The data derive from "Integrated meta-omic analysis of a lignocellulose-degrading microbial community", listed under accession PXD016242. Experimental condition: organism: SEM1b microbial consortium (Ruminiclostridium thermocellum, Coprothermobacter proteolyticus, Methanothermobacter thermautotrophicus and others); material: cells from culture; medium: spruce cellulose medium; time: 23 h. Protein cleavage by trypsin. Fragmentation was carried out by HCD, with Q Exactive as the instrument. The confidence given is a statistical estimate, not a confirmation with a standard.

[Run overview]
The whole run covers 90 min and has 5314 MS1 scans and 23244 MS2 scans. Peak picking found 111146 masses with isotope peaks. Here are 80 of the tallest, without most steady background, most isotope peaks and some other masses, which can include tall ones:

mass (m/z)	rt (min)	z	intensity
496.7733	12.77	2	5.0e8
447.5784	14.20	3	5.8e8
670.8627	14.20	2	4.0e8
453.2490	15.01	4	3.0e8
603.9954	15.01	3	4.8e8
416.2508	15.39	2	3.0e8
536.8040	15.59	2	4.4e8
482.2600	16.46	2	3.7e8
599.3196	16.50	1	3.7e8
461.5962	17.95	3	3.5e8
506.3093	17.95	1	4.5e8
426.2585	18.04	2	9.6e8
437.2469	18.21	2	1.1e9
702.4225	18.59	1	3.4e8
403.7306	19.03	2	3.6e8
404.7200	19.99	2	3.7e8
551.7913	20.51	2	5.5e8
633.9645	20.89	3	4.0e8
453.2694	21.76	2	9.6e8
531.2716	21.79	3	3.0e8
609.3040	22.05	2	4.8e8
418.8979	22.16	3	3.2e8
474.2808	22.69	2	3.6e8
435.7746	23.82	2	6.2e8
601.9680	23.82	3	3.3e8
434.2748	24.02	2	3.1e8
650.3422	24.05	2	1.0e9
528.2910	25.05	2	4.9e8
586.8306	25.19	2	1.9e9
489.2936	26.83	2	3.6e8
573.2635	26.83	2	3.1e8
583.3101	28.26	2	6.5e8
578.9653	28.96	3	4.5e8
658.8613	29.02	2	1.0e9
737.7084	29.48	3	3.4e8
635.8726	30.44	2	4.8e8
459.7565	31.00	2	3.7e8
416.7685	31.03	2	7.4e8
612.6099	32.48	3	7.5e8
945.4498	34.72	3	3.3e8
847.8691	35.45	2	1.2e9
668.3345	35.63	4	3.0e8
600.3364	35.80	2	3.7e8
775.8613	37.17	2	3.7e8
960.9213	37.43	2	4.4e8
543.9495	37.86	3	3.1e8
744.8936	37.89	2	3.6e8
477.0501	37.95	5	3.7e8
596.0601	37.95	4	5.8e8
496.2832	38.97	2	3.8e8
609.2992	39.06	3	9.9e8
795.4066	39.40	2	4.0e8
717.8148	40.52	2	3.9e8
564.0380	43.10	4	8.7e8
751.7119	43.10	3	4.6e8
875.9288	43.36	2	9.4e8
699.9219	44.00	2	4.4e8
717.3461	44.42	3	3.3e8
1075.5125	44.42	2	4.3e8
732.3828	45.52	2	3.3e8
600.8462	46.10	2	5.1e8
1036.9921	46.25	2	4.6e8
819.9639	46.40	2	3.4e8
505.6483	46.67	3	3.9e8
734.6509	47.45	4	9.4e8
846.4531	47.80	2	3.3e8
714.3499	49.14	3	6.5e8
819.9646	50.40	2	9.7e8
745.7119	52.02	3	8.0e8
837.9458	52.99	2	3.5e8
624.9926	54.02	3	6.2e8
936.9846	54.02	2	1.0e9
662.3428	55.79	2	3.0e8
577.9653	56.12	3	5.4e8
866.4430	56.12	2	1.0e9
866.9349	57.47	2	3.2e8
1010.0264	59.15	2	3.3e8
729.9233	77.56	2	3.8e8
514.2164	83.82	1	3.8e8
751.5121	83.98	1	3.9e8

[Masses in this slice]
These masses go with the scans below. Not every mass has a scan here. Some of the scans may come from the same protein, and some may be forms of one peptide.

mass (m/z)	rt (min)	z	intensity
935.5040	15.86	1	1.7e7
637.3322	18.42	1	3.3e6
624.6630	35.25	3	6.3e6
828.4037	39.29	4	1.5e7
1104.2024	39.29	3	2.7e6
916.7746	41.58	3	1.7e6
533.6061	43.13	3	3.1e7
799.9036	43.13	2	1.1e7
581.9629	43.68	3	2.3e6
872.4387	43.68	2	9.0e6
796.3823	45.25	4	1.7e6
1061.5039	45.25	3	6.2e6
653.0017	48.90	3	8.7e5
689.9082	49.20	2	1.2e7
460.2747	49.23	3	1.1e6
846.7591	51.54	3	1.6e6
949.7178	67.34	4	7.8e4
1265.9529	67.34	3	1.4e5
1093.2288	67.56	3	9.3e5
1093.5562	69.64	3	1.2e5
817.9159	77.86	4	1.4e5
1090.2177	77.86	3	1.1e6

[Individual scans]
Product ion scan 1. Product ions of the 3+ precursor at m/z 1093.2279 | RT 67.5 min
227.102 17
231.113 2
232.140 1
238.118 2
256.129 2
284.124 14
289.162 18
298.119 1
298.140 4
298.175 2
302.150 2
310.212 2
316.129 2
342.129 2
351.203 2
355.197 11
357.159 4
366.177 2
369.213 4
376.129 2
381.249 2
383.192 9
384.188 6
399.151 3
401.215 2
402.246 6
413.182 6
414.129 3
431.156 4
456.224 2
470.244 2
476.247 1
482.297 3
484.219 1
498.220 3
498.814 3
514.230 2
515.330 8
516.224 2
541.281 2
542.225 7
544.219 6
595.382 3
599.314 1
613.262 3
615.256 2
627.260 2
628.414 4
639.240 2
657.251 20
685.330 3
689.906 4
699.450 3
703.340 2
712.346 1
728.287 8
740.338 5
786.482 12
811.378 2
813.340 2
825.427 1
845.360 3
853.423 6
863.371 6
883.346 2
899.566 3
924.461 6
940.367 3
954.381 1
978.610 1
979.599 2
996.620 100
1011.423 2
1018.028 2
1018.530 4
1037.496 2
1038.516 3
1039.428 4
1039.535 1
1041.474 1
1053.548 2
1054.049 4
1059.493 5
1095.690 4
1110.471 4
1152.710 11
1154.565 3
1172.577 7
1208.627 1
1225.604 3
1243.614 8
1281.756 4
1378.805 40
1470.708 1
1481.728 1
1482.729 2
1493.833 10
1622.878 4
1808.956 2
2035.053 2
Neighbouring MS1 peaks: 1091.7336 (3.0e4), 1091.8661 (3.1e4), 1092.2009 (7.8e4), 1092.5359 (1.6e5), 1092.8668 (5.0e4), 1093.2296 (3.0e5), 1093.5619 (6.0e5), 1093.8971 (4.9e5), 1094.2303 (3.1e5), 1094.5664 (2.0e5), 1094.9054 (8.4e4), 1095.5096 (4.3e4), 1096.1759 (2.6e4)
Assigned peaks: 232.140 is y2, 289.162 is y3, 402.246 is y4, 515.330 is y5, 628.414 is y6, 699.450 is y7, 786.482 is y8, 899.566 is y9, 996.620 is y10, 498.814 is y10^2, 1095.690 is y11, 1152.710 is y12, 1281.756 is y13, 1378.805 is y14, 689.906 is y14^2, 1493.833 is y15, 1622.878 is y16, 1808.956 is y17, 2035.053 is y19, 1018.028 is y19^2, 1053.548 is y20^2, 703.340 is b7, 863.371 is b8, 1059.493 is b10, 1172.577 is b11, 1243.614 is b12, 978.610 is y10-H2O, 979.599 is y10-NH3, 231.113 is b2-H2O, 302.150 is b3-H2O, 470.244 is b5-H2O, 685.330 is b7-H2O, 845.360 is b8-H2O, 1041.474 is b10-H2O, 1154.565 is b11-H2O, 1225.604 is b12-H2O, 227.102 is int. PE, 238.118 is int. PAS-H2O, 256.129 is int. PAS, 284.124 is int. PEG, 298.119 is int. EW-H2O, 298.140 is int. APE, 298.175 is int. PIS, 310.212 is int. PVI, 316.129 is int. EW, 342.129 is int. EDP, 357.159 is int. C[Carbamidomethyl]PV, 369.213 is int. PISA, 376.129 is int. SQC[Carbamidomethyl], 381.249 is int. PVIA, 383.192 is int. PEGV, 384.188 is int. PASQ, 399.151 is int. DPEG, 413.182 is int. PEW, 431.156 is int. WED, 482.297 is int. PISAI, 484.219 is int. APEW, 542.225 is int. PEWE, 544.219 is int. PASQC[Carbamidomethyl], 595.382 is int. PISAIL, 657.251 is int. PEWED, 1018.530 is y19^2 13C, 1054.049 is y20^2 13C
Ranking:
- FTAPASQC[Carbamidomethyl]PVIAPEWEDPEGVPISAILIGGR (prob. 0.99)

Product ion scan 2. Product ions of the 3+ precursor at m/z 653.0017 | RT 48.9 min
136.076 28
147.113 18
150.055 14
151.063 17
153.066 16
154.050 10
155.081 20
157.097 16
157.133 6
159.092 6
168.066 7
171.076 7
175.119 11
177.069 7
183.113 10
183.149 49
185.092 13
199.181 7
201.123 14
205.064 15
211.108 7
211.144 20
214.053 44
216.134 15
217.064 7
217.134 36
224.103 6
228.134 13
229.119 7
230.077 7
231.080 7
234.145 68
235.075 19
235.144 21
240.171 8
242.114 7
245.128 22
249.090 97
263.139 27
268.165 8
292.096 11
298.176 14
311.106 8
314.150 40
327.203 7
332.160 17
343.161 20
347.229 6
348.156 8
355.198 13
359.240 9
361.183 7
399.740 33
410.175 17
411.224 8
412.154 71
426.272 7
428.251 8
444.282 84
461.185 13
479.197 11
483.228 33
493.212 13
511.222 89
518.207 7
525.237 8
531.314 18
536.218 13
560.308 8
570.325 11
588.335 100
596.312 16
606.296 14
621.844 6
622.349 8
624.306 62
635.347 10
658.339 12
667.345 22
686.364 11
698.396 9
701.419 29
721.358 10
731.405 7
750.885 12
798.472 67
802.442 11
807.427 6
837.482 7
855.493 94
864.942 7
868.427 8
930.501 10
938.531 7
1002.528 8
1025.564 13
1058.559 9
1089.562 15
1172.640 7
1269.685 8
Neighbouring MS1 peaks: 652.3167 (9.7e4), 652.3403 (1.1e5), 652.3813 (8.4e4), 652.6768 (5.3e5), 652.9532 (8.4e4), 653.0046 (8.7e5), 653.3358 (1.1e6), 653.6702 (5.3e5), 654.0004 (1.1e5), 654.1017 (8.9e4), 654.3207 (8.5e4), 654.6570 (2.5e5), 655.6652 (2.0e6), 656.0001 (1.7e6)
Assigned peaks: 147.113 is y1, 234.145 is y2, 347.229 is y3, 444.282 is y4, 531.314 is y5, 588.335 is y6, 701.419 is y7, 798.472 is y8, 399.740 is y8^2, 855.493 is y9, 428.251 is y9^2, 1002.528 is y10, 1089.562 is y11, 667.345 is y13^2, 249.090 is b2, 412.154 is b3, 511.222 is b4, 624.306 is b5, 721.358 is b6, 868.427 is b7, 216.134 is y2-H2O, 426.272 is y4-H2O, 570.325 is y6-H2O, 837.482 is y9-H2O, 938.531 is y10-CH4SO, 1025.564 is y11-CH4SO, 1269.685 is y13-CH4SO, 635.347 is y13-CH4SO^2, 658.339 is y13-H2O^2, 185.092 is b2-CH4SO, 231.080 is b2-H2O, 348.156 is b3-CH4SO, 493.212 is b4-H2O, 560.308 is b5-CH4SO, 606.296 is b5-H2O, 483.228 is a4, 596.312 is a5, 155.081 is int. GP, 177.069 is int. M[Oxidation]G-CO, 183.113 is int. IS-H2O, 183.149 is int. IP-CO, 201.123 is int. IS, 205.064 is int. M[Oxidation]G, 211.144 is int. IP, 217.064 is int. SM[Oxidation]-H2O, 217.134 is int. PF-CO, 224.103 is int. GSP-H2O, 235.075 is int. SM[Oxidation], 235.144 is int. YV-CO, 242.114 is int. GSP, 245.128 is int. PF, 263.139 is int. YV, 268.165 is int. GPI, 292.096 is int. SM[Oxidation]G, 298.176 is int. SPI, 311.106 is int. M[Oxidation]Y, 314.150 is int. PFS-H2O, 332.160 is int. PFS, 355.198 is int. PIGS, 410.175 is int. M[Oxidation]YV, 479.197 is int. PFSM[Oxidation], 536.218 is int. PFSM[Oxidation]G, 136.076 is imm Y
Ranking:
- TM[Oxidation]YVIPFSM[Oxidation]GPIGSPISK (prob. 0.99)

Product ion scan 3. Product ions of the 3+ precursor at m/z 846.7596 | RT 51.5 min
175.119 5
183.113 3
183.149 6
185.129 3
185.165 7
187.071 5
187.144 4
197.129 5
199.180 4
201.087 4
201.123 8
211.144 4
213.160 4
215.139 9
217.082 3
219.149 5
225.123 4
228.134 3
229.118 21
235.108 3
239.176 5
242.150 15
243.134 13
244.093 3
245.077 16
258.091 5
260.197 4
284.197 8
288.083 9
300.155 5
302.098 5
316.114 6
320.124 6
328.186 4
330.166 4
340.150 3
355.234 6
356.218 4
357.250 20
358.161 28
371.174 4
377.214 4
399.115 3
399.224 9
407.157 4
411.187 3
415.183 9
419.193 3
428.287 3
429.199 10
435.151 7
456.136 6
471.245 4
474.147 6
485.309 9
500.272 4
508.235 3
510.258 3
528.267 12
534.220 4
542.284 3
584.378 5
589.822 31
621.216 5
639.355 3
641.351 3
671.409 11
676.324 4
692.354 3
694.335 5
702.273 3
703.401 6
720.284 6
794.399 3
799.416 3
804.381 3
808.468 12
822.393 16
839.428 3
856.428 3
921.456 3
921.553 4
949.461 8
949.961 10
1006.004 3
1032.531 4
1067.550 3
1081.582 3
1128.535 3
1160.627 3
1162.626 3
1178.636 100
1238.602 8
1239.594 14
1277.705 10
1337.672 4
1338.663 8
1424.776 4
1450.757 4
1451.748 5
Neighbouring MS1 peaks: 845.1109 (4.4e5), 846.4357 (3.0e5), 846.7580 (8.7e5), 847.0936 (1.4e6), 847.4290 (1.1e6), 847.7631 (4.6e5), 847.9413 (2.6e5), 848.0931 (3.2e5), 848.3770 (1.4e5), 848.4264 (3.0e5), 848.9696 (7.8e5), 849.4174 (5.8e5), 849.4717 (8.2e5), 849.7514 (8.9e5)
Assigned peaks: 260.197 is y2, 357.250 is y3, 428.287 is y4, 485.309 is y5, 584.378 is y6, 671.409 is y7, 808.468 is y8, 921.553 is y9, 1081.582 is y10, 1178.636 is y11, 589.822 is y11^2, 1277.705 is y12, 639.355 is y12^2, 1424.776 is y13, 856.428 is y16^2, 949.461 is y18^2, 1006.004 is y19^2, 284.197 is b3, 399.224 is b4, 528.267 is b5, 641.351 is b6, 1160.627 is y11-H2O, 510.258 is b5-H2O, 500.272 is a5, 228.134 is int. VGA, 288.083 is int. DGD, 300.155 is int. Q[Deamidated]LG, 302.098 is int. GED, 320.124 is int. GDF, 328.186 is int. VLD, 358.161 is int. LDQ[Deamidated], 371.174 is int. PC[Carbamidomethyl]L, 415.183 is int. DQ[Deamidated]LG, 419.193 is int. GDFV, 429.199 is int. Q[Deamidated]LGE, 435.151 is int. DGDF, 471.245 is int. LDQ[Deamidated]L, 508.235 is int. PC[Carbamidomethyl]LH, 694.335 is int. PC[Carbamidomethyl]LHSV, 949.961 is y18^2 13C
Ranking:
- AVLDQ[Deamidated]LGEDGDFVPC[Carbamidomethyl]LHSVGAPLK (prob. 0.99)

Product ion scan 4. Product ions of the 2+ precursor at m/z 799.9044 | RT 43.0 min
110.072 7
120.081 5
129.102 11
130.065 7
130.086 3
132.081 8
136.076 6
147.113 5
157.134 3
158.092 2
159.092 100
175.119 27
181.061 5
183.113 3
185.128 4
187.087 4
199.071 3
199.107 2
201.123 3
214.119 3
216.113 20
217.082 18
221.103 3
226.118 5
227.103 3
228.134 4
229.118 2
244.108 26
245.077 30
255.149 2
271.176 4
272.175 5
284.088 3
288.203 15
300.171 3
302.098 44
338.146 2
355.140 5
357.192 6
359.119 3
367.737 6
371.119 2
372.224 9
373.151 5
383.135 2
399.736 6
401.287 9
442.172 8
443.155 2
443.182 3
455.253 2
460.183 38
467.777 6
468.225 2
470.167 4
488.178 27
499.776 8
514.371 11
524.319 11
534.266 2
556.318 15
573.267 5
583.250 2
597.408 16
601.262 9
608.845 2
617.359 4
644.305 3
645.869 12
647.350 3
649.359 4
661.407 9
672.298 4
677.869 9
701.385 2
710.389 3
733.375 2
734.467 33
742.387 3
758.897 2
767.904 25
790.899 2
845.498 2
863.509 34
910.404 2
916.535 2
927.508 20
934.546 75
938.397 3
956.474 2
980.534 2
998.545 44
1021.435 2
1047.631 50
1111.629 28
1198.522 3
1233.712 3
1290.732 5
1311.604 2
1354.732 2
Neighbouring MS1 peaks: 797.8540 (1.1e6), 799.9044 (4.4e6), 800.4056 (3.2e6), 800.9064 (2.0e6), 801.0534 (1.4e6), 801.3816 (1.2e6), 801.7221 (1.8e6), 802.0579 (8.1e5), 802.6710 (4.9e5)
Assigned peaks: 175.119 is y1, 288.203 is y2, 401.287 is y3, 514.371 is y4, 661.407 is y5, 399.736 is y6^2, 927.508 is y7, 998.545 is y8, 499.776 is y8^2, 1111.629 is y9, 556.318 is y9^2, 649.359 is y10^2, 1354.732 is y11, 677.869 is y11^2, 742.387 is y12^2, 245.077 is b2, 302.098 is b3, 488.178 is b4, 601.262 is b5, 672.298 is b6, 938.397 is b8, 1198.522 is b10, 1311.604 is b11, 158.092 is y1-NH3, 271.176 is y2-NH3, 597.408 is y5-CH4SO, 734.467 is y6-CH4SO, 367.737 is y6-CH4SO^2, 863.509 is y7-CH4SO, 455.253 is y7-H2O^2, 934.546 is y8-CH4SO, 980.534 is y8-H2O, 467.777 is y8-CH4SO^2, 1047.631 is y9-CH4SO, 524.319 is y9-CH4SO^2, 1233.712 is y10-CH4SO, 617.359 is y10-CH4SO^2, 1290.732 is y11-CH4SO, 645.869 is y11-CH4SO^2, 710.389 is y12-CH4SO^2, 284.088 is b3-H2O, 470.167 is b4-H2O, 583.250 is b5-H2O, 1021.435 is b9-CH4SO, 217.082 is a2, 460.183 is a4, 573.267 is a5, 644.305 is a6, 910.404 is a8, 767.904 is precursor-CH4SO^2, 790.899 is precursor-H2O^2, 157.134 is int. LA-CO, 185.128 is int. LA, 216.113 is int. GW-CO, 244.108 is int. GW, 272.175 is int. WL-CO, 300.171 is int. WL, 338.146 is int. AEH, 355.140 is int. EGW-H2O, 357.192 is int. GWL, 373.151 is int. EGW, 110.072 is imm H, 159.092 is imm W
Ranking:
- DEGWLAEHM[Oxidation]LILR (prob. 0.99)

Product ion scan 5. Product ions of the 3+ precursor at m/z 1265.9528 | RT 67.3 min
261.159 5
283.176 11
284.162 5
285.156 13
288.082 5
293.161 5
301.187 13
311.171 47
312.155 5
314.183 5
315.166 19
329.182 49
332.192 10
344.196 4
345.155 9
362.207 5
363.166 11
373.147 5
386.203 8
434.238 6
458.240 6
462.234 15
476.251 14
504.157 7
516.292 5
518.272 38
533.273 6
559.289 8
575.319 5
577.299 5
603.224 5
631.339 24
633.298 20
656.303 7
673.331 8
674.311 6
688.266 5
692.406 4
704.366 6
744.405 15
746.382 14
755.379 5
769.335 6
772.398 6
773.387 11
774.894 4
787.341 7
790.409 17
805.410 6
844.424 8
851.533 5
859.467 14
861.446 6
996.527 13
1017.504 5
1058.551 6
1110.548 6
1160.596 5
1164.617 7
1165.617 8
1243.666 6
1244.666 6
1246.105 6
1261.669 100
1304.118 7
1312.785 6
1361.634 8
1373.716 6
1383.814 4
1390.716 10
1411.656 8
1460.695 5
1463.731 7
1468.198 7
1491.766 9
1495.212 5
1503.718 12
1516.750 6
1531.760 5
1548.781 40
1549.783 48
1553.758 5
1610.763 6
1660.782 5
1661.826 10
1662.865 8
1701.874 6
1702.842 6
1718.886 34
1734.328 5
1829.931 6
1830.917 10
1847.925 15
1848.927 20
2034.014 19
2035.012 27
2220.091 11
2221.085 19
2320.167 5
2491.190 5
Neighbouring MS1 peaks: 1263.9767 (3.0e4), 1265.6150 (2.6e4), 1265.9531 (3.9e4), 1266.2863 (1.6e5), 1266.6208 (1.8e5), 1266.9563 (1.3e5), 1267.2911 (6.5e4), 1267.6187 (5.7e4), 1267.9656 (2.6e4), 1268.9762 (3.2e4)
Assigned peaks: 332.192 is y3, 518.272 is y4, 633.298 is y5, 746.382 is y6, 859.467 is y7, 996.527 is y8, 1164.617 is y10, 1261.669 is y11, 631.339 is y11^2, 1390.716 is y12, 1491.766 is y13, 1548.781 is y14, 774.894 is y14^2, 1718.886 is y16, 1847.925 is y17, 2034.014 is y18, 1017.504 is y18^2, 2220.091 is y19, 1110.548 is y19^2, 2491.190 is y22, 1246.105 is y22^2, 1411.656 is y25^2, 1468.198 is y26^2, 1503.718 is y27^2, 1734.328 is y31^2, 329.182 is b3, 476.251 is b4, 577.299 is b5, 790.409 is b7, 861.446 is b8, 314.183 is y3-H2O, 315.166 is y3-NH3, 1243.666 is y11-H2O, 1531.760 is y14-NH3, 1701.874 is y16-NH3, 1829.931 is y17-H2O, 1830.917 is y17-NH3, 1495.212 is y27-NH3^2, 311.171 is b3-H2O, 312.155 is b3-NH3, 458.240 is b4-H2O, 559.289 is b5-H2O, 673.331 is b6-H2O, 674.311 is b6-NH3, 772.398 is b7-H2O, 773.387 is b7-NH3, 844.424 is b8-NH3, 1058.551 is b10-NH3, 301.187 is a3, 261.159 is int. IF, 285.156 is int. NVA, 288.082 is int. DDG, 344.196 is int. TIF-H2O, 345.155 is int. FTN-H2O, 362.207 is int. TIF, 363.166 is int. FTN, 386.203 is int. TNVA, 462.234 is int. FTNV, 516.292 is int. PPAHL, 1165.617 is y10 13C, 1244.666 is y11-H2O 13C, 1549.783 is y14 13C, 1848.927 is y17 13C, 2035.012 is y18 13C, 2221.085 is y19 13C
Ranking:
- NTIFTNVALTDDGDVWWEGIGTEPPAHLIDWQGK (prob. 0.99)

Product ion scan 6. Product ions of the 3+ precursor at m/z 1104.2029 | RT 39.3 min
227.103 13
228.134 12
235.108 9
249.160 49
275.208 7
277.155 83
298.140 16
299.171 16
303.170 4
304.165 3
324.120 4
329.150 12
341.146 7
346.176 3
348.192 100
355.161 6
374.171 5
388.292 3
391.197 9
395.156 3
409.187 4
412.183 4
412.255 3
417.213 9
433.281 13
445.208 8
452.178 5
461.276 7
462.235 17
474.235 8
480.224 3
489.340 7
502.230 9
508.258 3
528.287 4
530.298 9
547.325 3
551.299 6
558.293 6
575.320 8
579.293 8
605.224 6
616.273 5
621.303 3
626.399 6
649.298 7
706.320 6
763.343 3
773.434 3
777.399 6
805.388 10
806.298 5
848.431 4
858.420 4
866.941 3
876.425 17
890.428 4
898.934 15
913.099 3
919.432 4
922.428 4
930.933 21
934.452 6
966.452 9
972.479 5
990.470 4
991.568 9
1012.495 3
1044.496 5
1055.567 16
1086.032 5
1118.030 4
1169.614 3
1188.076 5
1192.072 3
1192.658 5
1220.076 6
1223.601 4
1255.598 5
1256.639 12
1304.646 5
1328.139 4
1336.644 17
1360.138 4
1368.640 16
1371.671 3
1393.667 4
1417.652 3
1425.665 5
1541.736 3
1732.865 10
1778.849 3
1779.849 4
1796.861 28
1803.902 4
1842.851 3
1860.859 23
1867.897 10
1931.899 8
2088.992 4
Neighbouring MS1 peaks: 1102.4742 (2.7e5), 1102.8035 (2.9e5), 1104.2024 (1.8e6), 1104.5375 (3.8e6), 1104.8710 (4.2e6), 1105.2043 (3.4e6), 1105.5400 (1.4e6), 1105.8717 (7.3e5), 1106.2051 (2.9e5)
Assigned peaks: 275.208 is y2, 388.292 is y3, 489.340 is y4, 626.399 is y5, 773.434 is y6, 1055.567 is y9, 528.287 is y9^2, 1169.614 is y10, 1256.639 is y11, 1371.671 is y12, 1860.859 is y17, 930.933 is y17^2, 1931.899 is y18, 966.452 is y18^2, 1044.496 is y20^2, 1118.030 is y21^2, 1220.076 is y23^2, 1255.598 is y24^2, 1368.640 is y26^2, 1425.665 is y27^2, 277.155 is b2, 348.192 is b3, 461.276 is b4, 575.320 is b5, 1223.601 is b11, 991.568 is y9-CH4SO, 1541.736 is y14-CH4SO, 1796.861 is y17-CH4SO, 1842.851 is y17-H2O, 898.934 is y17-CH4SO^2, 922.428 is y17-NH3^2, 1867.897 is y18-CH4SO, 934.452 is y18-CH4SO^2, 1012.495 is y20-CH4SO^2, 1086.032 is y21-CH4SO^2, 1188.076 is y23-CH4SO^2, 1336.644 is y26-CH4SO^2, 1360.138 is y26-NH3^2, 1393.667 is y27-CH4SO^2, 558.293 is b5-NH3, 249.160 is a2, 433.281 is a4, 547.325 is a5, 227.103 is int. PE, 228.134 is int. IN, 235.108 is int. YA, 298.140 is int. PEA, 299.171 is int. AIN, 304.165 is int. FGV, 341.146 is int. NPE, 355.161 is int. PEAG, 409.187 is int. GFFG, 412.183 is int. NPEA, 462.235 is int. YAIN, 502.230 is int. PEAGF, 605.224 is int. PGTSM[Oxidation]D, 649.298 is int. PEAGFF
Ranking:
- LYAINPEAGFFGVAPGTSM[Oxidation]DSNPNAM[Oxidation]HTIKK (prob. 0.99)

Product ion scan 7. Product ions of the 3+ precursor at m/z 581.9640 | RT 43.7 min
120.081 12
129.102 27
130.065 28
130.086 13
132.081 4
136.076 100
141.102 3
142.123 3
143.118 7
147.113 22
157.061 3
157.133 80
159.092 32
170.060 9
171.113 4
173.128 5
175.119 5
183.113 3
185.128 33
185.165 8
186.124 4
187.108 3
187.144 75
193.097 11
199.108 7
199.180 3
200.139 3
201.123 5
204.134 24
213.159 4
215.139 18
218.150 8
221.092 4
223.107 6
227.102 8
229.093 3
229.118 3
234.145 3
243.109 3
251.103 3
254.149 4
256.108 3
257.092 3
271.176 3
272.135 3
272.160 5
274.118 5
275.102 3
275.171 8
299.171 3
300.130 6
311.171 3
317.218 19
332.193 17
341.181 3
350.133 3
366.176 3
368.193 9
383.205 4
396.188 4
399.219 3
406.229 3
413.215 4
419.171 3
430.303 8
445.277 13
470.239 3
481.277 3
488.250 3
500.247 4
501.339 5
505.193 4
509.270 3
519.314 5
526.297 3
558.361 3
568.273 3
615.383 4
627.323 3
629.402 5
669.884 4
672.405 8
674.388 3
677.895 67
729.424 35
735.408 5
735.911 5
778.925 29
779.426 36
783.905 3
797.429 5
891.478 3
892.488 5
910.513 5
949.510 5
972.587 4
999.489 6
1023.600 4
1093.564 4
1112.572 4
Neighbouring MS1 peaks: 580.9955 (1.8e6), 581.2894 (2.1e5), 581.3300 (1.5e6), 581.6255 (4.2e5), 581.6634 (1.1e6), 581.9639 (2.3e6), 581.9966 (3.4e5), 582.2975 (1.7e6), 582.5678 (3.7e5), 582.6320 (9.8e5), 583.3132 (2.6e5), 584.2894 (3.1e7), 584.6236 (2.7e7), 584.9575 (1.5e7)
Assigned peaks: 147.113 is y1, 204.134 is y2, 317.218 is y3, 430.303 is y4, 501.339 is y5, 615.383 is y6, 672.405 is y7, 729.424 is y8, 892.488 is y9, 949.510 is y10, 1093.564 is y12, 215.139 is b2, 488.250 is b4, 129.102 is y1-H2O, 130.086 is y1-NH3, 186.124 is y2-H2O, 187.108 is y2-NH3, 383.205 is b3-H2O, 470.239 is b4-H2O, 187.144 is a2, 229.093 is int. GGN, 243.109 is int. GNA, 299.171 is int. NAL, 300.130 is int. GGNA, 136.076 is imm Y, 159.092 is imm W
Ranking:
- TIWSYGSGYGGNALLGK (prob. 0.99)

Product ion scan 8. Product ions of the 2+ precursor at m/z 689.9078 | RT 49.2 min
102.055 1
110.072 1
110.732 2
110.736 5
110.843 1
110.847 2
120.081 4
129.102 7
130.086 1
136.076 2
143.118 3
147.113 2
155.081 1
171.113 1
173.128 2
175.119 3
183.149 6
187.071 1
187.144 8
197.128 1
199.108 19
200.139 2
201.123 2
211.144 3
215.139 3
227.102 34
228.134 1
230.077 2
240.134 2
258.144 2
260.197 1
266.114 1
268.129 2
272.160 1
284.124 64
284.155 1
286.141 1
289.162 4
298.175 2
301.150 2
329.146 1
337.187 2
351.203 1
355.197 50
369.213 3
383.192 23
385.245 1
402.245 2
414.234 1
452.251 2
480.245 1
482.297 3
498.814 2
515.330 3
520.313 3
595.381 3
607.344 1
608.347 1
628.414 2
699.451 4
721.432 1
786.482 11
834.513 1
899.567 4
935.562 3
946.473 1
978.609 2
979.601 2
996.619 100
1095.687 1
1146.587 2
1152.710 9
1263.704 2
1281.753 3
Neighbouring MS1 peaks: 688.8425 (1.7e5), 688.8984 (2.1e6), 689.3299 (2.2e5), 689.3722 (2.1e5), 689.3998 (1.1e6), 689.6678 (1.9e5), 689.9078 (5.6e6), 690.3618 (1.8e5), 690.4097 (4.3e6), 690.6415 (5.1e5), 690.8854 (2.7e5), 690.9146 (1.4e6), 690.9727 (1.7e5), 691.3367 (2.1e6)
Against scan 1, this peptide measures about 1898.86 Da lighter. The peaks in common include scan 1's y7, y8, y9, y10, y10^2, y11, y12 and y13.
Assigned peaks: 175.119 is y1, 289.162 is y3, 402.245 is y4, 515.330 is y5, 628.414 is y6, 699.451 is y7, 786.482 is y8, 899.567 is y9, 996.619 is y10, 498.814 is y10^2, 1095.687 is y11, 1152.710 is y12, 1281.753 is y13, 227.102 is b2, 284.124 is b3, 383.192 is b4, 480.245 is b5, 978.609 is y10-H2O, 979.601 is y10-NH3, 266.114 is b3-H2O, 199.108 is a2, 355.197 is a4, 452.251 is a5, 143.118 is int. IG-CO, 171.113 is int. IG, 173.128 is int. IS-CO, 183.149 is int. PI-CO, 187.071 is int. EG, 197.128 is int. VP, 201.123 is int. IS, 211.144 is int. PI, 228.134 is int. IGG, 268.129 is int. EGV-H2O, 272.160 is int. ISA, 286.141 is int. EGV, 298.175 is int. PIS, 369.213 is int. PISA, 385.245 is int. ISAI, 482.297 is int. PISAI, 595.381 is int. PISAIL, 102.055 is imm E
Ranking:
- PEGVPISAILIGGR (prob. 0.99)

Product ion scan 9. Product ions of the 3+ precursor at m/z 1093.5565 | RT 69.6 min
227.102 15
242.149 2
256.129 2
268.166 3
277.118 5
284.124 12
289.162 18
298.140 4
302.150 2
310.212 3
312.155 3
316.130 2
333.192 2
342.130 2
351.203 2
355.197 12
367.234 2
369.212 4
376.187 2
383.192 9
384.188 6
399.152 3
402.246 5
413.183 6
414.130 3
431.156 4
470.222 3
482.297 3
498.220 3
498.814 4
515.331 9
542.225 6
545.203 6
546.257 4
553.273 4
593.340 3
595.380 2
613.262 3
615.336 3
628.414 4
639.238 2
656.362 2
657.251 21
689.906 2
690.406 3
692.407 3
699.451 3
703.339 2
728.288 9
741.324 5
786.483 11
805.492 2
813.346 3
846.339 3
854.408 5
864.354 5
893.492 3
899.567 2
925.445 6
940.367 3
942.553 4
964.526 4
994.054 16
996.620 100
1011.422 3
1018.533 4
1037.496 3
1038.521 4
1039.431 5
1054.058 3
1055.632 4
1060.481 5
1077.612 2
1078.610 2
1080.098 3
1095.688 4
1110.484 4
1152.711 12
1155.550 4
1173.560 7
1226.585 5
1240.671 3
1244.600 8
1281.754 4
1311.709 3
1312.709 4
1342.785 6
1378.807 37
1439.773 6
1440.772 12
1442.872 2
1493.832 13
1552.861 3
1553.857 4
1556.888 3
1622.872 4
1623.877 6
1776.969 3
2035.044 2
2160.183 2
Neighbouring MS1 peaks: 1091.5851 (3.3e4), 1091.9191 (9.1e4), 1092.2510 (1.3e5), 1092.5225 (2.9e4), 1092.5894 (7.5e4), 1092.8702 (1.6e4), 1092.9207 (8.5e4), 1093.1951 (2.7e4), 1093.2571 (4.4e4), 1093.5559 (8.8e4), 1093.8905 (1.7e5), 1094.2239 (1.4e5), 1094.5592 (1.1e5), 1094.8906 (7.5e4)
Compared with scan 1, this peptide measures about 0.99 Da heavier. Recurring here: that scan's y11, y12, y13, y14, y14^2, y15, y16 and y19. Shifted by that mass: that scan's b8 to 864.354, b10 to 1060.481, b11 to 1173.560, b12 to 1244.600.
Assigned peaks: 289.162 is y3, 402.246 is y4, 515.331 is y5, 628.414 is y6, 699.451 is y7, 786.483 is y8, 899.567 is y9, 996.620 is y10, 498.814 is y10^2, 1095.688 is y11, 1152.711 is y12, 1281.754 is y13, 1378.807 is y14, 689.906 is y14^2, 1493.832 is y15, 1622.872 is y16, 2035.044 is y19, 864.354 is b8, 1060.481 is b10, 1173.560 is b11, 1244.600 is b12, 302.150 is b3-H2O, 846.339 is b8-H2O, 1155.550 is b11-H2O, 1226.585 is b12-H2O, 227.102 is int. PE, 256.129 is int. PAS, 284.124 is int. PEG, 298.140 is int. APE, 310.212 is int. PVI, 316.130 is int. EW, 342.130 is int. EDP, 367.234 is int. GVPI, 369.212 is int. PISA, 383.192 is int. PEGV, 399.152 is int. DPEG, 413.183 is int. PEW, 431.156 is int. WED, 482.297 is int. PISAI, 542.225 is int. PEWE, 545.203 is int. PASQ[Deamidated]C[Carbamidomethyl], 595.380 is int. PISAIL, 657.251 is int. PEWED, 690.406 is y14^2 13C, 1623.877 is y16 13C
Ranking:
- FTAPASQ[Deamidated]C[Carbamidomethyl]PVIAPEWEDPEGVPISAILIGGR (prob. 0.95)

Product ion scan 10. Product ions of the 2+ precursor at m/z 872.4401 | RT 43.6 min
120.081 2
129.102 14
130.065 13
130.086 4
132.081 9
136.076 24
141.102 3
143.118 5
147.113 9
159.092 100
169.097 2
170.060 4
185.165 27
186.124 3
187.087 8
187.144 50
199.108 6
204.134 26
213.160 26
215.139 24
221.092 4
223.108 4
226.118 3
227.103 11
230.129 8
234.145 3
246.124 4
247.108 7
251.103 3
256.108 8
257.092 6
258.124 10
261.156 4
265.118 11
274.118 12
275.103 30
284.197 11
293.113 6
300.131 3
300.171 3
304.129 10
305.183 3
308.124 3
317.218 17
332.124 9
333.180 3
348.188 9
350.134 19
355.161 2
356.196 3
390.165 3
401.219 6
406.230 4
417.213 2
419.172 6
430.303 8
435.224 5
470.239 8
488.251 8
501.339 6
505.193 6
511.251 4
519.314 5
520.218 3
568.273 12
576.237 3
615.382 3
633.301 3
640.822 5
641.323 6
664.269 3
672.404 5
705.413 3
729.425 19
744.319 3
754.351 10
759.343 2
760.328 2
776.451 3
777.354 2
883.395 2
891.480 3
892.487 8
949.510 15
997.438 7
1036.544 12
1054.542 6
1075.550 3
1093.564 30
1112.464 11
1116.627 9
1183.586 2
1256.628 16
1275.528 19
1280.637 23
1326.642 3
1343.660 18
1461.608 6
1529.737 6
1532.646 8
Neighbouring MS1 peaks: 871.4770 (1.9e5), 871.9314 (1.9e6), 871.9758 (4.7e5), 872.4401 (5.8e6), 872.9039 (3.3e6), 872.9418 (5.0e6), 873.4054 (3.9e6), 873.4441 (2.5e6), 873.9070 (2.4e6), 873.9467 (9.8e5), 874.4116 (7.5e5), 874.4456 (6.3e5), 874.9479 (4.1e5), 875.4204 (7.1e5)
The same neutral mass as scan 7, in a different charge state and at about the same time. Recurring here: scan 7's y4, y5, y6, y7, y8, y9, y10 and y12.
Assigned peaks: 147.113 is y1, 204.134 is y2, 317.218 is y3, 430.303 is y4, 501.339 is y5, 615.382 is y6, 672.404 is y7, 729.425 is y8, 892.487 is y9, 949.510 is y10, 1036.544 is y11, 1093.564 is y12, 1256.628 is y13, 1343.660 is y14, 1529.737 is y15, 215.139 is b2, 401.219 is b3, 488.251 is b4, 129.102 is y1-H2O, 130.086 is y1-NH3, 186.124 is y2-H2O, 1075.550 is y12-H2O, 1326.642 is y14-NH3, 470.239 is b4-H2O, 633.301 is b5-H2O, 777.354 is b7-H2O, 997.438 is b9-H2O, 187.144 is a2, 221.092 is int. YG, 223.108 is int. SY-CO, 246.124 is int. WS-CO, 251.103 is int. SY, 256.108 is int. WS-H2O, 274.118 is int. WS, 300.131 is int. GGNA, 300.171 is int. IW, 308.124 is int. SYG, 356.196 is int. GNAL, 136.076 is imm Y, 159.092 is imm W
Ranking:
- TIWSYGSGYGGNALLGK (prob. 0.99)
Likely also present: LVAWYDNEWGYSNK [z=2] - 213.160 is b2, 261.156 is y2, 284.197 is b3, 348.188 is y3, 511.251 is y4, 568.273 is y5, 754.351 is y6, 883.395 is y7, 1112.464 is y9, 1275.528 is y10, 1461.608 is y11, 1532.646 is y12

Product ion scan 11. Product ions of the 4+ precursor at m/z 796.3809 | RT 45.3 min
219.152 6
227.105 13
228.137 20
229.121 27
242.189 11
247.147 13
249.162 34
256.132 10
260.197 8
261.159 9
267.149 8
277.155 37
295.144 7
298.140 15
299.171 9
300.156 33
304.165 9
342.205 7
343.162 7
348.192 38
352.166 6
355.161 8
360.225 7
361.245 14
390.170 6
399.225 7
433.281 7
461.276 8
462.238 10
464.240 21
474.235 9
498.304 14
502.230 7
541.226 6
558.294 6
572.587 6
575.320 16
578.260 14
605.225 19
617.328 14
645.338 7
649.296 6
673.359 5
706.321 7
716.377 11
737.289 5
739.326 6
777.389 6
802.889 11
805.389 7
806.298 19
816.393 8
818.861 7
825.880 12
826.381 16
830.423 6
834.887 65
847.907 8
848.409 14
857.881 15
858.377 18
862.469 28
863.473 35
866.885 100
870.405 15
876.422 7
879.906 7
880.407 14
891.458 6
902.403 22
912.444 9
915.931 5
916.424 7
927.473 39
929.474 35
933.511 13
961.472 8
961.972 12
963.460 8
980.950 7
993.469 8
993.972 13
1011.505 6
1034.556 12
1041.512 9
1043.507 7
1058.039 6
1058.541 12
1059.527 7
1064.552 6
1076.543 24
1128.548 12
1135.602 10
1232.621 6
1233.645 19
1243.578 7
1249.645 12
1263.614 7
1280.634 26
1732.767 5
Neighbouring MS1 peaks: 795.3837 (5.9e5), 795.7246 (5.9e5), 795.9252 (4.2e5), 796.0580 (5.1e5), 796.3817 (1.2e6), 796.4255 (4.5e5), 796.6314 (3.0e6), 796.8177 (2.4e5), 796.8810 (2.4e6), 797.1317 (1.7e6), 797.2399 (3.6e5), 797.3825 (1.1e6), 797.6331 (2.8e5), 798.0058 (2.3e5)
Relative to scan 6, the neutral mass is about 128.09 Da lighter. The peaks in common include scan 6's b2, b3, b4 and b5. Moved by the same mass: scan 6's y3 to 260.197 (y2 here), y4 to 361.245 (y3 here), y5 to 498.304 (y4 here), y6 to 645.338 (y5 here), y9 to 927.473 (y8 here).
Assigned peaks: 260.197 is y2, 361.245 is y3, 498.304 is y4, 645.338 is y5, 716.377 is y6, 830.423 is y7, 927.473 is y8, 464.240 is y8^2, 1041.512 is y9, 1128.548 is y10, 1243.578 is y11, 739.326 is y13^2, 1732.767 is y16, 866.885 is y16^2, 578.260 is y16^3, 902.403 is y17^2, 277.155 is b2, 348.192 is b3, 461.276 is b4, 575.320 is b5, 929.474 is b9, 1076.543 is b10, 1280.634 is b12, 242.189 is y2-H2O, 863.473 is y8-CH4SO, 1064.552 is y10-CH4SO, 834.887 is y16-CH4SO^2, 857.881 is y16-H2O^2, 858.377 is y16-NH3^2, 870.405 is y17-CH4SO^2, 558.294 is b5-NH3, 912.444 is b9-NH3, 1058.541 is b10-H2O, 1263.614 is b12-NH3, 249.162 is a2, 433.281 is a4, 227.105 is int. PE, 228.137 is int. IN, 256.132 is int. PGT, 267.149 is int. FF-CO, 295.144 is int. FF, 298.140 is int. PEA, 299.171 is int. AIN, 304.165 is int. FGV, 343.162 is int. PGTS, 352.166 is int. GFF, 355.161 is int. PEAG, 462.238 is int. YAIN, 502.230 is int. PEAGF, 605.225 is int. PGTSM[Oxidation]D, 649.296 is int. PEAGFF
Ranking:
- LYAINPEAGFFGVAPGTSM[Oxidation]DSNPNAM[Oxidation]HTIK (prob. 0.99)

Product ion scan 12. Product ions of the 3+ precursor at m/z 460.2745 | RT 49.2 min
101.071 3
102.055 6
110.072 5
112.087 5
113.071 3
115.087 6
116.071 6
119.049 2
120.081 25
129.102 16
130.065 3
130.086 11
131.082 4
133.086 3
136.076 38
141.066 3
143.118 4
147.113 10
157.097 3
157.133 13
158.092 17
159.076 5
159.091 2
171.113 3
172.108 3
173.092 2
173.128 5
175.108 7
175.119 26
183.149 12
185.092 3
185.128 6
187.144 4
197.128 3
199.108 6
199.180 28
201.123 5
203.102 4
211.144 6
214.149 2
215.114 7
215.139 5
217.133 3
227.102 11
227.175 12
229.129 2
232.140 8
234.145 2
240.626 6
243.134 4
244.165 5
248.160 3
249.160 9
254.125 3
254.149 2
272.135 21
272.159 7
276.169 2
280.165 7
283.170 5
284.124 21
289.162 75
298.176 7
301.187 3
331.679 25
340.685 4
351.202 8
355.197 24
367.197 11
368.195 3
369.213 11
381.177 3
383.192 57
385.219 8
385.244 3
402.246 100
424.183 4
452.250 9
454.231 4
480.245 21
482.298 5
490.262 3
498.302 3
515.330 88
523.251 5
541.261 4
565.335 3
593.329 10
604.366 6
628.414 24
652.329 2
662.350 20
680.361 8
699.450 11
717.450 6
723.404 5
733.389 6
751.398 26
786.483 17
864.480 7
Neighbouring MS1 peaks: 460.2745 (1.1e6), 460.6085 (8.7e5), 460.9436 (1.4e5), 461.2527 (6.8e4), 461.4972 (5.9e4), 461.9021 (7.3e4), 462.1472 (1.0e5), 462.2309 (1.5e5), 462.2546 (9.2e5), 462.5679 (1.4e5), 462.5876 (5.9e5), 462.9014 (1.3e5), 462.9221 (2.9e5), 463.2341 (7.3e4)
The same neutral mass as scan 8, in a different charge state and at about the same time. The peaks in common include that scan's b5, y1, y3, y4, y5, y6, y7 and y8.
Assigned peaks: 175.119 is y1, 232.140 is y2, 289.162 is y3, 402.246 is y4, 515.330 is y5, 628.414 is y6, 699.450 is y7, 786.483 is y8, 227.102 is b2, 284.124 is b3, 383.192 is b4, 480.245 is b5, 593.329 is b6, 680.361 is b7, 751.398 is b8, 864.480 is b9, 158.092 is y1-NH3, 215.114 is y2-NH3, 272.135 is y3-NH3, 385.219 is y4-NH3, 498.302 is y5-NH3, 662.350 is b7-H2O, 733.389 is b8-H2O, 199.108 is a2, 355.197 is a4, 452.250 is a5, 565.335 is a6, 723.404 is a8, 129.102 is int. GV-CO, 131.082 is int. SA-CO, 141.066 is int. SA-H2O, 143.118 is int. IG-CO, 157.097 is int. GV, 157.133 is int. AI-CO, 159.076 is int. SA, 171.113 is int. IG, 173.128 is int. IS-CO, 183.149 is int. PI-CO, 185.128 is int. AI, 197.128 is int. VP, 199.180 is int. IL-CO, 201.123 is int. IS, 211.144 is int. PI, 227.175 is int. IL, 254.149 is int. GVP, 272.159 is int. ISA, 280.165 is int. PIS-H2O, 298.176 is int. PIS, 369.213 is int. PISA, 385.244 is int. ISAI, 482.298 is int. PISAI, 102.055 is imm E, 112.087 is imm R-NH3
Ranking:
- PEGVPISAILIGGR (prob. 0.99)

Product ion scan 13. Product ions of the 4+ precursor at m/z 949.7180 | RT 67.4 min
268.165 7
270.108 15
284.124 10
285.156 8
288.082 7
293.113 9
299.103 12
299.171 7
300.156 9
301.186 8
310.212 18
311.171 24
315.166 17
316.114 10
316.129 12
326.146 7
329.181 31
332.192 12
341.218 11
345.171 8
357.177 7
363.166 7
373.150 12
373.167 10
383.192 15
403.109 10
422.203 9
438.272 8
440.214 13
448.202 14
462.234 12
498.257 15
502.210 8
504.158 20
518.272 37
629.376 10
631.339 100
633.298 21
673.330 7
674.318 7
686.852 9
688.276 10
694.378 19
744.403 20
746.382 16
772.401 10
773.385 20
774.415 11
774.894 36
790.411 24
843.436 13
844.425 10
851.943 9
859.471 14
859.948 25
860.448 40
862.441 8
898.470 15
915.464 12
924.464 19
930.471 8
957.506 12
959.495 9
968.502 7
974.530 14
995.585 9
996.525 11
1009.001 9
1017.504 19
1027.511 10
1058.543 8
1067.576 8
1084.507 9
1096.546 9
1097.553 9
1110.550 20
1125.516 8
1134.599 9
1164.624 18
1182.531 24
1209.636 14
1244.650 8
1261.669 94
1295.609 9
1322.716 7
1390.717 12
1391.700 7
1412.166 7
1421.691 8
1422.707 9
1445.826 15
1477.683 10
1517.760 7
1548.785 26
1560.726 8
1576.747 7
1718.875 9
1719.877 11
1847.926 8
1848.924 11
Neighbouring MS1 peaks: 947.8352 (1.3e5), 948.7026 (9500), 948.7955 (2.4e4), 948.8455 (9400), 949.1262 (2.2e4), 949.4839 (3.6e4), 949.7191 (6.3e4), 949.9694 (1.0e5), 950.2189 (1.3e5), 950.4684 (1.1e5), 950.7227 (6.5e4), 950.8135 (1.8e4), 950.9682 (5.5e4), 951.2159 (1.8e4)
The same neutral mass as scan 5, in a different charge state and at about the same time. The peaks in common include scan 5's y11^2, y12, y14, y14^2, y16, y17, y18^2 and y19^2.
Assigned peaks: 332.192 is y3, 518.272 is y4, 633.298 is y5, 746.382 is y6, 859.471 is y7, 996.525 is y8, 1164.624 is y10, 1261.669 is y11, 631.339 is y11^2, 1390.717 is y12, 1548.785 is y14, 774.894 is y14^2, 1718.875 is y16, 859.948 is y16^2, 1847.926 is y17, 924.464 is y17^2, 1017.504 is y18^2, 1110.550 is y19^2, 329.181 is b3, 790.411 is b7, 974.530 is b9, 1477.683 is b14, 1576.747 is b15, 315.166 is y3-NH3, 1244.650 is y11-NH3, 686.852 is y12-H2O^2, 915.464 is y17-H2O^2, 1009.001 is y18-NH3^2, 311.171 is b3-H2O, 673.330 is b6-H2O, 674.318 is b6-NH3, 772.401 is b7-H2O, 773.385 is b7-NH3, 843.436 is b8-H2O, 844.425 is b8-NH3, 957.506 is b9-NH3, 1058.543 is b10-NH3, 301.186 is a3, 285.156 is int. NVA, 288.082 is int. DDG, 300.156 is int. EGI, 316.129 is int. WE, 345.171 is int. WW-CO, 357.177 is int. EGIG, 363.166 is int. FTN, 373.150 is int. WEG, 373.167 is int. WW, 403.109 is int. DDGD, 462.234 is int. FTNV, 502.210 is int. WWE, 629.376 is int. PPAHLI, 860.448 is y16^2 13C, 1719.877 is y16 13C, 1848.924 is y17 13C
Ranking:
- NTIFTNVALTDDGDVWWEGIGTEPPAHLIDWQGK (prob. 0.99)

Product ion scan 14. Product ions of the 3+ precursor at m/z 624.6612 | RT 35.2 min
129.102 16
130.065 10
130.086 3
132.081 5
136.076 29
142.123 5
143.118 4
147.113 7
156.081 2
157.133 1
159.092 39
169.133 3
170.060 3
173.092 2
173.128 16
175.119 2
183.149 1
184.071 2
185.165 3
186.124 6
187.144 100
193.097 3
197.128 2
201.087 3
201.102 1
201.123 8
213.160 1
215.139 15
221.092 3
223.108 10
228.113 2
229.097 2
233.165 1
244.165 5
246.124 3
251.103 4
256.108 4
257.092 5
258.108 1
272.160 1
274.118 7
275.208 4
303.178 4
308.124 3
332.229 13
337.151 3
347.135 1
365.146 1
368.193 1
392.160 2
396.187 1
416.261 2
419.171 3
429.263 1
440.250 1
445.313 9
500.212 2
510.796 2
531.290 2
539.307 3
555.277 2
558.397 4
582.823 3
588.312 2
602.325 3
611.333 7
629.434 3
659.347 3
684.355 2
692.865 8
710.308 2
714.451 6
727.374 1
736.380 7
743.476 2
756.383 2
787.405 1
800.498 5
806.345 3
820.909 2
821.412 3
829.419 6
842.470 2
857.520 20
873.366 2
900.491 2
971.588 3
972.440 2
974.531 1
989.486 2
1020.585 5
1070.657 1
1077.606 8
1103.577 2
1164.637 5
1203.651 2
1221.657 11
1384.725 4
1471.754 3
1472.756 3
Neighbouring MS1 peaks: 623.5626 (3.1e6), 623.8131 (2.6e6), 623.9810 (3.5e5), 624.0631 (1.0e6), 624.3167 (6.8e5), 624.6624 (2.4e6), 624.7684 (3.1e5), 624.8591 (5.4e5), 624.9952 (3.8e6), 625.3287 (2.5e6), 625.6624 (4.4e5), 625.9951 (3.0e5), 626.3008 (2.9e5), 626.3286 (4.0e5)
Against scan 7, the neutral mass is about 128.09 Da heavier. The peaks in common include that scan's b2 and y1. Shifted by that mass: scan 7's y2 to 332.229 (y3 here), y3 to 445.313 (y4 here), y4 to 558.397 (y5 here), y5 to 629.434 (y6 here), y6 to 743.476 (y7 here).
Assigned peaks: 147.113 is y1, 275.208 is y2, 332.229 is y3, 445.313 is y4, 558.397 is y5, 629.434 is y6, 743.476 is y7, 800.498 is y8, 857.520 is y9, 429.263 is y9^2, 1020.585 is y10, 510.796 is y10^2, 1077.606 is y11, 539.307 is y11^2, 1164.637 is y12, 582.823 is y12^2, 1221.657 is y13, 611.333 is y13^2, 1384.725 is y14, 692.865 is y14^2, 1471.754 is y15, 736.380 is y15^2, 829.419 is y16^2, 215.139 is b2, 129.102 is y1-H2O, 130.086 is y1-NH3, 1203.651 is y13-H2O, 602.325 is y13-H2O^2, 684.355 is y14-NH3^2, 727.374 is y15-H2O^2, 820.909 is y16-NH3^2, 197.128 is b2-H2O, 187.144 is a2, 186.124 is int. GK, 193.097 is int. YG-CO, 221.092 is int. YG, 223.108 is int. SY-CO, 246.124 is int. WS-CO, 251.103 is int. SY, 256.108 is int. WS-H2O, 274.118 is int. WS, 308.124 is int. SYG, 365.146 is int. YGSG, 136.076 is imm Y, 159.092 is imm W, 821.412 is y16-NH3^2 13C, 1472.756 is y15 13C
Ranking:
- TIWSYGSGYGGNALLGKK (prob. 0.99)

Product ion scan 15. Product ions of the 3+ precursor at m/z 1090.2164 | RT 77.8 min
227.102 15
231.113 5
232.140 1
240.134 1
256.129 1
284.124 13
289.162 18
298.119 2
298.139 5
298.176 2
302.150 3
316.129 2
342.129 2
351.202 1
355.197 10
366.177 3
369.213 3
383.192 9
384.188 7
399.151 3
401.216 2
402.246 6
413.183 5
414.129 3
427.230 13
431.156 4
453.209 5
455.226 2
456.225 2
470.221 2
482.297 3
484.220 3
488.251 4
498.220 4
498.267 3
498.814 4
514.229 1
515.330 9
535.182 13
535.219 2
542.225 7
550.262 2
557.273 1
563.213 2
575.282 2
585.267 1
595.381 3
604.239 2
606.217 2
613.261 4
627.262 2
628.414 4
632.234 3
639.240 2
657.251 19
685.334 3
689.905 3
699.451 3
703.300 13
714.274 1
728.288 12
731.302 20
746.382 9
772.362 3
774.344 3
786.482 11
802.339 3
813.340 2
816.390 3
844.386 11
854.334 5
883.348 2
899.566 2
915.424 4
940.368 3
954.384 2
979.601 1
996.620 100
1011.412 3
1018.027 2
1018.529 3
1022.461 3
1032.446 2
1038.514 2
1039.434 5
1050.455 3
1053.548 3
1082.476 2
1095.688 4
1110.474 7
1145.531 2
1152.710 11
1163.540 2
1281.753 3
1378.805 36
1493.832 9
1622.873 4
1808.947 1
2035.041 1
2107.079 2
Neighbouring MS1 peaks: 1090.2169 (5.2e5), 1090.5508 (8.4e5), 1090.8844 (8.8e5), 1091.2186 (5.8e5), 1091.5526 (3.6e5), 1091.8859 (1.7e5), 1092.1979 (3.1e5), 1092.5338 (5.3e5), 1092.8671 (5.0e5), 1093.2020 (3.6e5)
Against scan 1, this peptide measures about 9.03 Da lighter. Recurring here: that scan's y14, y14^2, y15, y16, y17, y19, y19^2 and y20^2. Moved by the same mass: scan 1's b8 to 854.334, b10 to 1050.455, b11 to 1163.540.
Assigned peaks: 232.140 is y2, 289.162 is y3, 402.246 is y4, 515.330 is y5, 628.414 is y6, 699.451 is y7, 786.482 is y8, 899.566 is y9, 996.620 is y10, 498.814 is y10^2, 1095.688 is y11, 1152.710 is y12, 1281.753 is y13, 1378.805 is y14, 689.905 is y14^2, 1493.832 is y15, 1622.873 is y16, 1808.947 is y17, 2035.041 is y19, 1018.027 is y19^2, 1053.548 is y20^2, 488.251 is b5, 575.282 is b6, 854.334 is b8, 1050.455 is b10, 1163.540 is b11, 979.601 is y10-NH3, 231.113 is b2-H2O, 302.150 is b3-H2O, 557.273 is b6-H2O, 685.334 is b7-H2O, 1032.446 is b10-H2O, 1145.531 is b11-H2O, 1022.461 is a10, 227.102 is int. PE, 240.134 is int. APA, 256.129 is int. PAS, 284.124 is int. PEG, 298.119 is int. EW-H2O, 298.139 is int. APE, 298.176 is int. PIS, 316.129 is int. EW, 342.129 is int. EDP, 369.213 is int. PISA, 383.192 is int. PEGV, 384.188 is int. PASQ, 399.151 is int. DPEG, 413.183 is int. PEW, 431.156 is int. WED, 482.297 is int. PISAI, 484.220 is int. APEW, 535.182 is int. PASQC[Trioxidation], 542.225 is int. PEWE, 595.381 is int. PISAIL, 632.234 is int. PASQC[Trioxidation]P, 657.251 is int. PEWED, 1018.529 is y19^2 13C
Ranking:
- FTAPASQC[Trioxidation]PVIAPEWEDPEGVPISAILIGGR (prob. 0.90)

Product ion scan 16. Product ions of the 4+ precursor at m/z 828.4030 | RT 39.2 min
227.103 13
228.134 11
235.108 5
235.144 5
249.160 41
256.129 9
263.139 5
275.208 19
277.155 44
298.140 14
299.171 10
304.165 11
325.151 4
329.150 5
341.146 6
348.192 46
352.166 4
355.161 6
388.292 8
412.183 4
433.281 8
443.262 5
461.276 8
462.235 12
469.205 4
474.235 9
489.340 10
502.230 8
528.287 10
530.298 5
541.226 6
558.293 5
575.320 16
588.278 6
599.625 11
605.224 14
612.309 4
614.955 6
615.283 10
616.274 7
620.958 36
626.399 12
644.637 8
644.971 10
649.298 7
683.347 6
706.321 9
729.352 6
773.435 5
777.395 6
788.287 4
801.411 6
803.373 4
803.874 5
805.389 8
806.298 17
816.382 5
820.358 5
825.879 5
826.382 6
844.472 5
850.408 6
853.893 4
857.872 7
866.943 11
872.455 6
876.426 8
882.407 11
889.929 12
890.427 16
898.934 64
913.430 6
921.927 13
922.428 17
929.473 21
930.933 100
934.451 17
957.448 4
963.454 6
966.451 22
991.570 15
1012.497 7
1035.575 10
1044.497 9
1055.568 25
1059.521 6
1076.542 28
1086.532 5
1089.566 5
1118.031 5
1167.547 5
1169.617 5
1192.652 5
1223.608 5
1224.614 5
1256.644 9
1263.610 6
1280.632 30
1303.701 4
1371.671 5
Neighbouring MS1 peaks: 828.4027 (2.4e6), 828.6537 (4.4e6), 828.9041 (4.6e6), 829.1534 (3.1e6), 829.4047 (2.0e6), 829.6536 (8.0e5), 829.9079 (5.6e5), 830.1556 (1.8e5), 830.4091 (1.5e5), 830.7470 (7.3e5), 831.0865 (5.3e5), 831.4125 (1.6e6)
Same neutral mass as scan 6, in a different charge state and at about the same time. The peaks in common include scan 6's y9^2, y10, y11, y12, y17^2, y18^2, y20^2 and y21^2.
Assigned peaks: 275.208 is y2, 388.292 is y3, 489.340 is y4, 626.399 is y5, 773.435 is y6, 844.472 is y7, 1055.568 is y9, 528.287 is y9^2, 1169.617 is y10, 1256.644 is y11, 1371.671 is y12, 803.373 is y14^2, 853.893 is y15^2, 882.407 is y16^2, 930.933 is y17^2, 620.958 is y17^3, 966.451 is y18^2, 644.637 is y18^3, 1044.497 is y20^2, 1118.031 is y21^2, 277.155 is b2, 348.192 is b3, 461.276 is b4, 575.320 is b5, 801.411 is b7, 872.455 is b8, 929.473 is b9, 1076.542 is b10, 1223.608 is b11, 1280.632 is b12, 991.570 is y9-CH4SO, 850.408 is y16-CH4SO^2, 898.934 is y17-CH4SO^2, 921.927 is y17-H2O^2, 922.428 is y17-NH3^2, 934.451 is y18-CH4SO^2, 957.448 is y18-H2O^2, 1012.497 is y20-CH4SO^2, 443.262 is b4-H2O, 558.293 is b5-NH3, 1059.521 is b10-NH3, 1263.610 is b12-NH3, 249.160 is a2, 433.281 is a4, 227.103 is int. PE, 228.134 is int. IN, 235.108 is int. YA, 256.129 is int. PGT, 298.140 is int. PEA, 299.171 is int. AIN, 304.165 is int. FGV, 341.146 is int. NPE, 352.166 is int. GFF, 355.161 is int. PEAG, 412.183 is int. NPEA, 462.235 is int. YAIN, 502.230 is int. PEAGF, 605.224 is int. PGTSM[Oxidation]D, 649.298 is int. PEAGFF, 644.971 is y18^3 13C, 803.874 is y14^2 13C, 1224.614 is b11 13C
Ranking:
- LYAINPEAGFFGVAPGTSM[Oxidation]DSNPNAM[Oxidation]HTIKK (prob. 0.99)

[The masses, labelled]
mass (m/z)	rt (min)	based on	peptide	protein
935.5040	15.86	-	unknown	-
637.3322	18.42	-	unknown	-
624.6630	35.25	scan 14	TIWSYGSGYGGNALLGKK	pckG
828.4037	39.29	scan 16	LYAINPEAGFFGVAPGTSM[Oxidation]DSNPNAM[Oxidation]HTIKK	pckG
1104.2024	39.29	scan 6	LYAINPEAGFFGVAPGTSM[Oxidation]DSNPNAM[Oxidation]HTIKK	pckG
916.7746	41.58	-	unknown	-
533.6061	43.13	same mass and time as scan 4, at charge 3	DEGWLAEHM[Oxidation]LILR	pckG
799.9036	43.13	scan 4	DEGWLAEHM[Oxidation]LILR	pckG
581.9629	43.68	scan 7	TIWSYGSGYGGNALLGK	pckG
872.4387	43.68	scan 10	TIWSYGSGYGGNALLGK	pckG
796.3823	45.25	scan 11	LYAINPEAGFFGVAPGTSM[Oxidation]DSNPNAM[Oxidation]HTIK	pckG
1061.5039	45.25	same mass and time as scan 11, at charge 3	LYAINPEAGFFGVAPGTSM[Oxidation]DSNPNAM[Oxidation]HTIK	pckG
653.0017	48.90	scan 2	TM[Oxidation]YVIPFSM[Oxidation]GPIGSPISK	pckG
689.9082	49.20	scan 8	PEGVPISAILIGGR	pckG
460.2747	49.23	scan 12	PEGVPISAILIGGR	pckG
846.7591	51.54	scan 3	AVLDQ[Deamidated]LGEDGDFVPC[Carbamidomethyl]LHSVGAPLK	pckG
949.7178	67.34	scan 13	NTIFTNVALTDDGDVWWEGIGTEPPAHLIDWQGK	pckG
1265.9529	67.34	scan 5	NTIFTNVALTDDGDVWWEGIGTEPPAHLIDWQGK	pckG
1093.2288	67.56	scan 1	FTAPASQC[Carbamidomethyl]PVIAPEWEDPEGVPISAILIGGR	pckG
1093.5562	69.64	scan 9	FTAPASQ[Deamidated]C[Carbamidomethyl]PVIAPEWEDPEGVPISAILIGGR	pckG
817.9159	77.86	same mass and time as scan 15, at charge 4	FTAPASQC[Trioxidation]PVIAPEWEDPEGVPISAILIGGR	pckG
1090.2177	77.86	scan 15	FTAPASQC[Trioxidation]PVIAPEWEDPEGVPISAILIGGR	pckG

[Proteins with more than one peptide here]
- Scans 1, 2, 3, 4, 5, 6, 7, 8, 9, 10, 11, 12, 13, 14, 15 and 16: 10 peptides of Phosphoenolpyruvate carboxykinase [GTP] (pckG, A3DJE3, Acetivibrio thermocellus). These scans cover residues 117-134, 158-181, 207-224, 237-249, 303-367 and 384-414 of its 605 residues.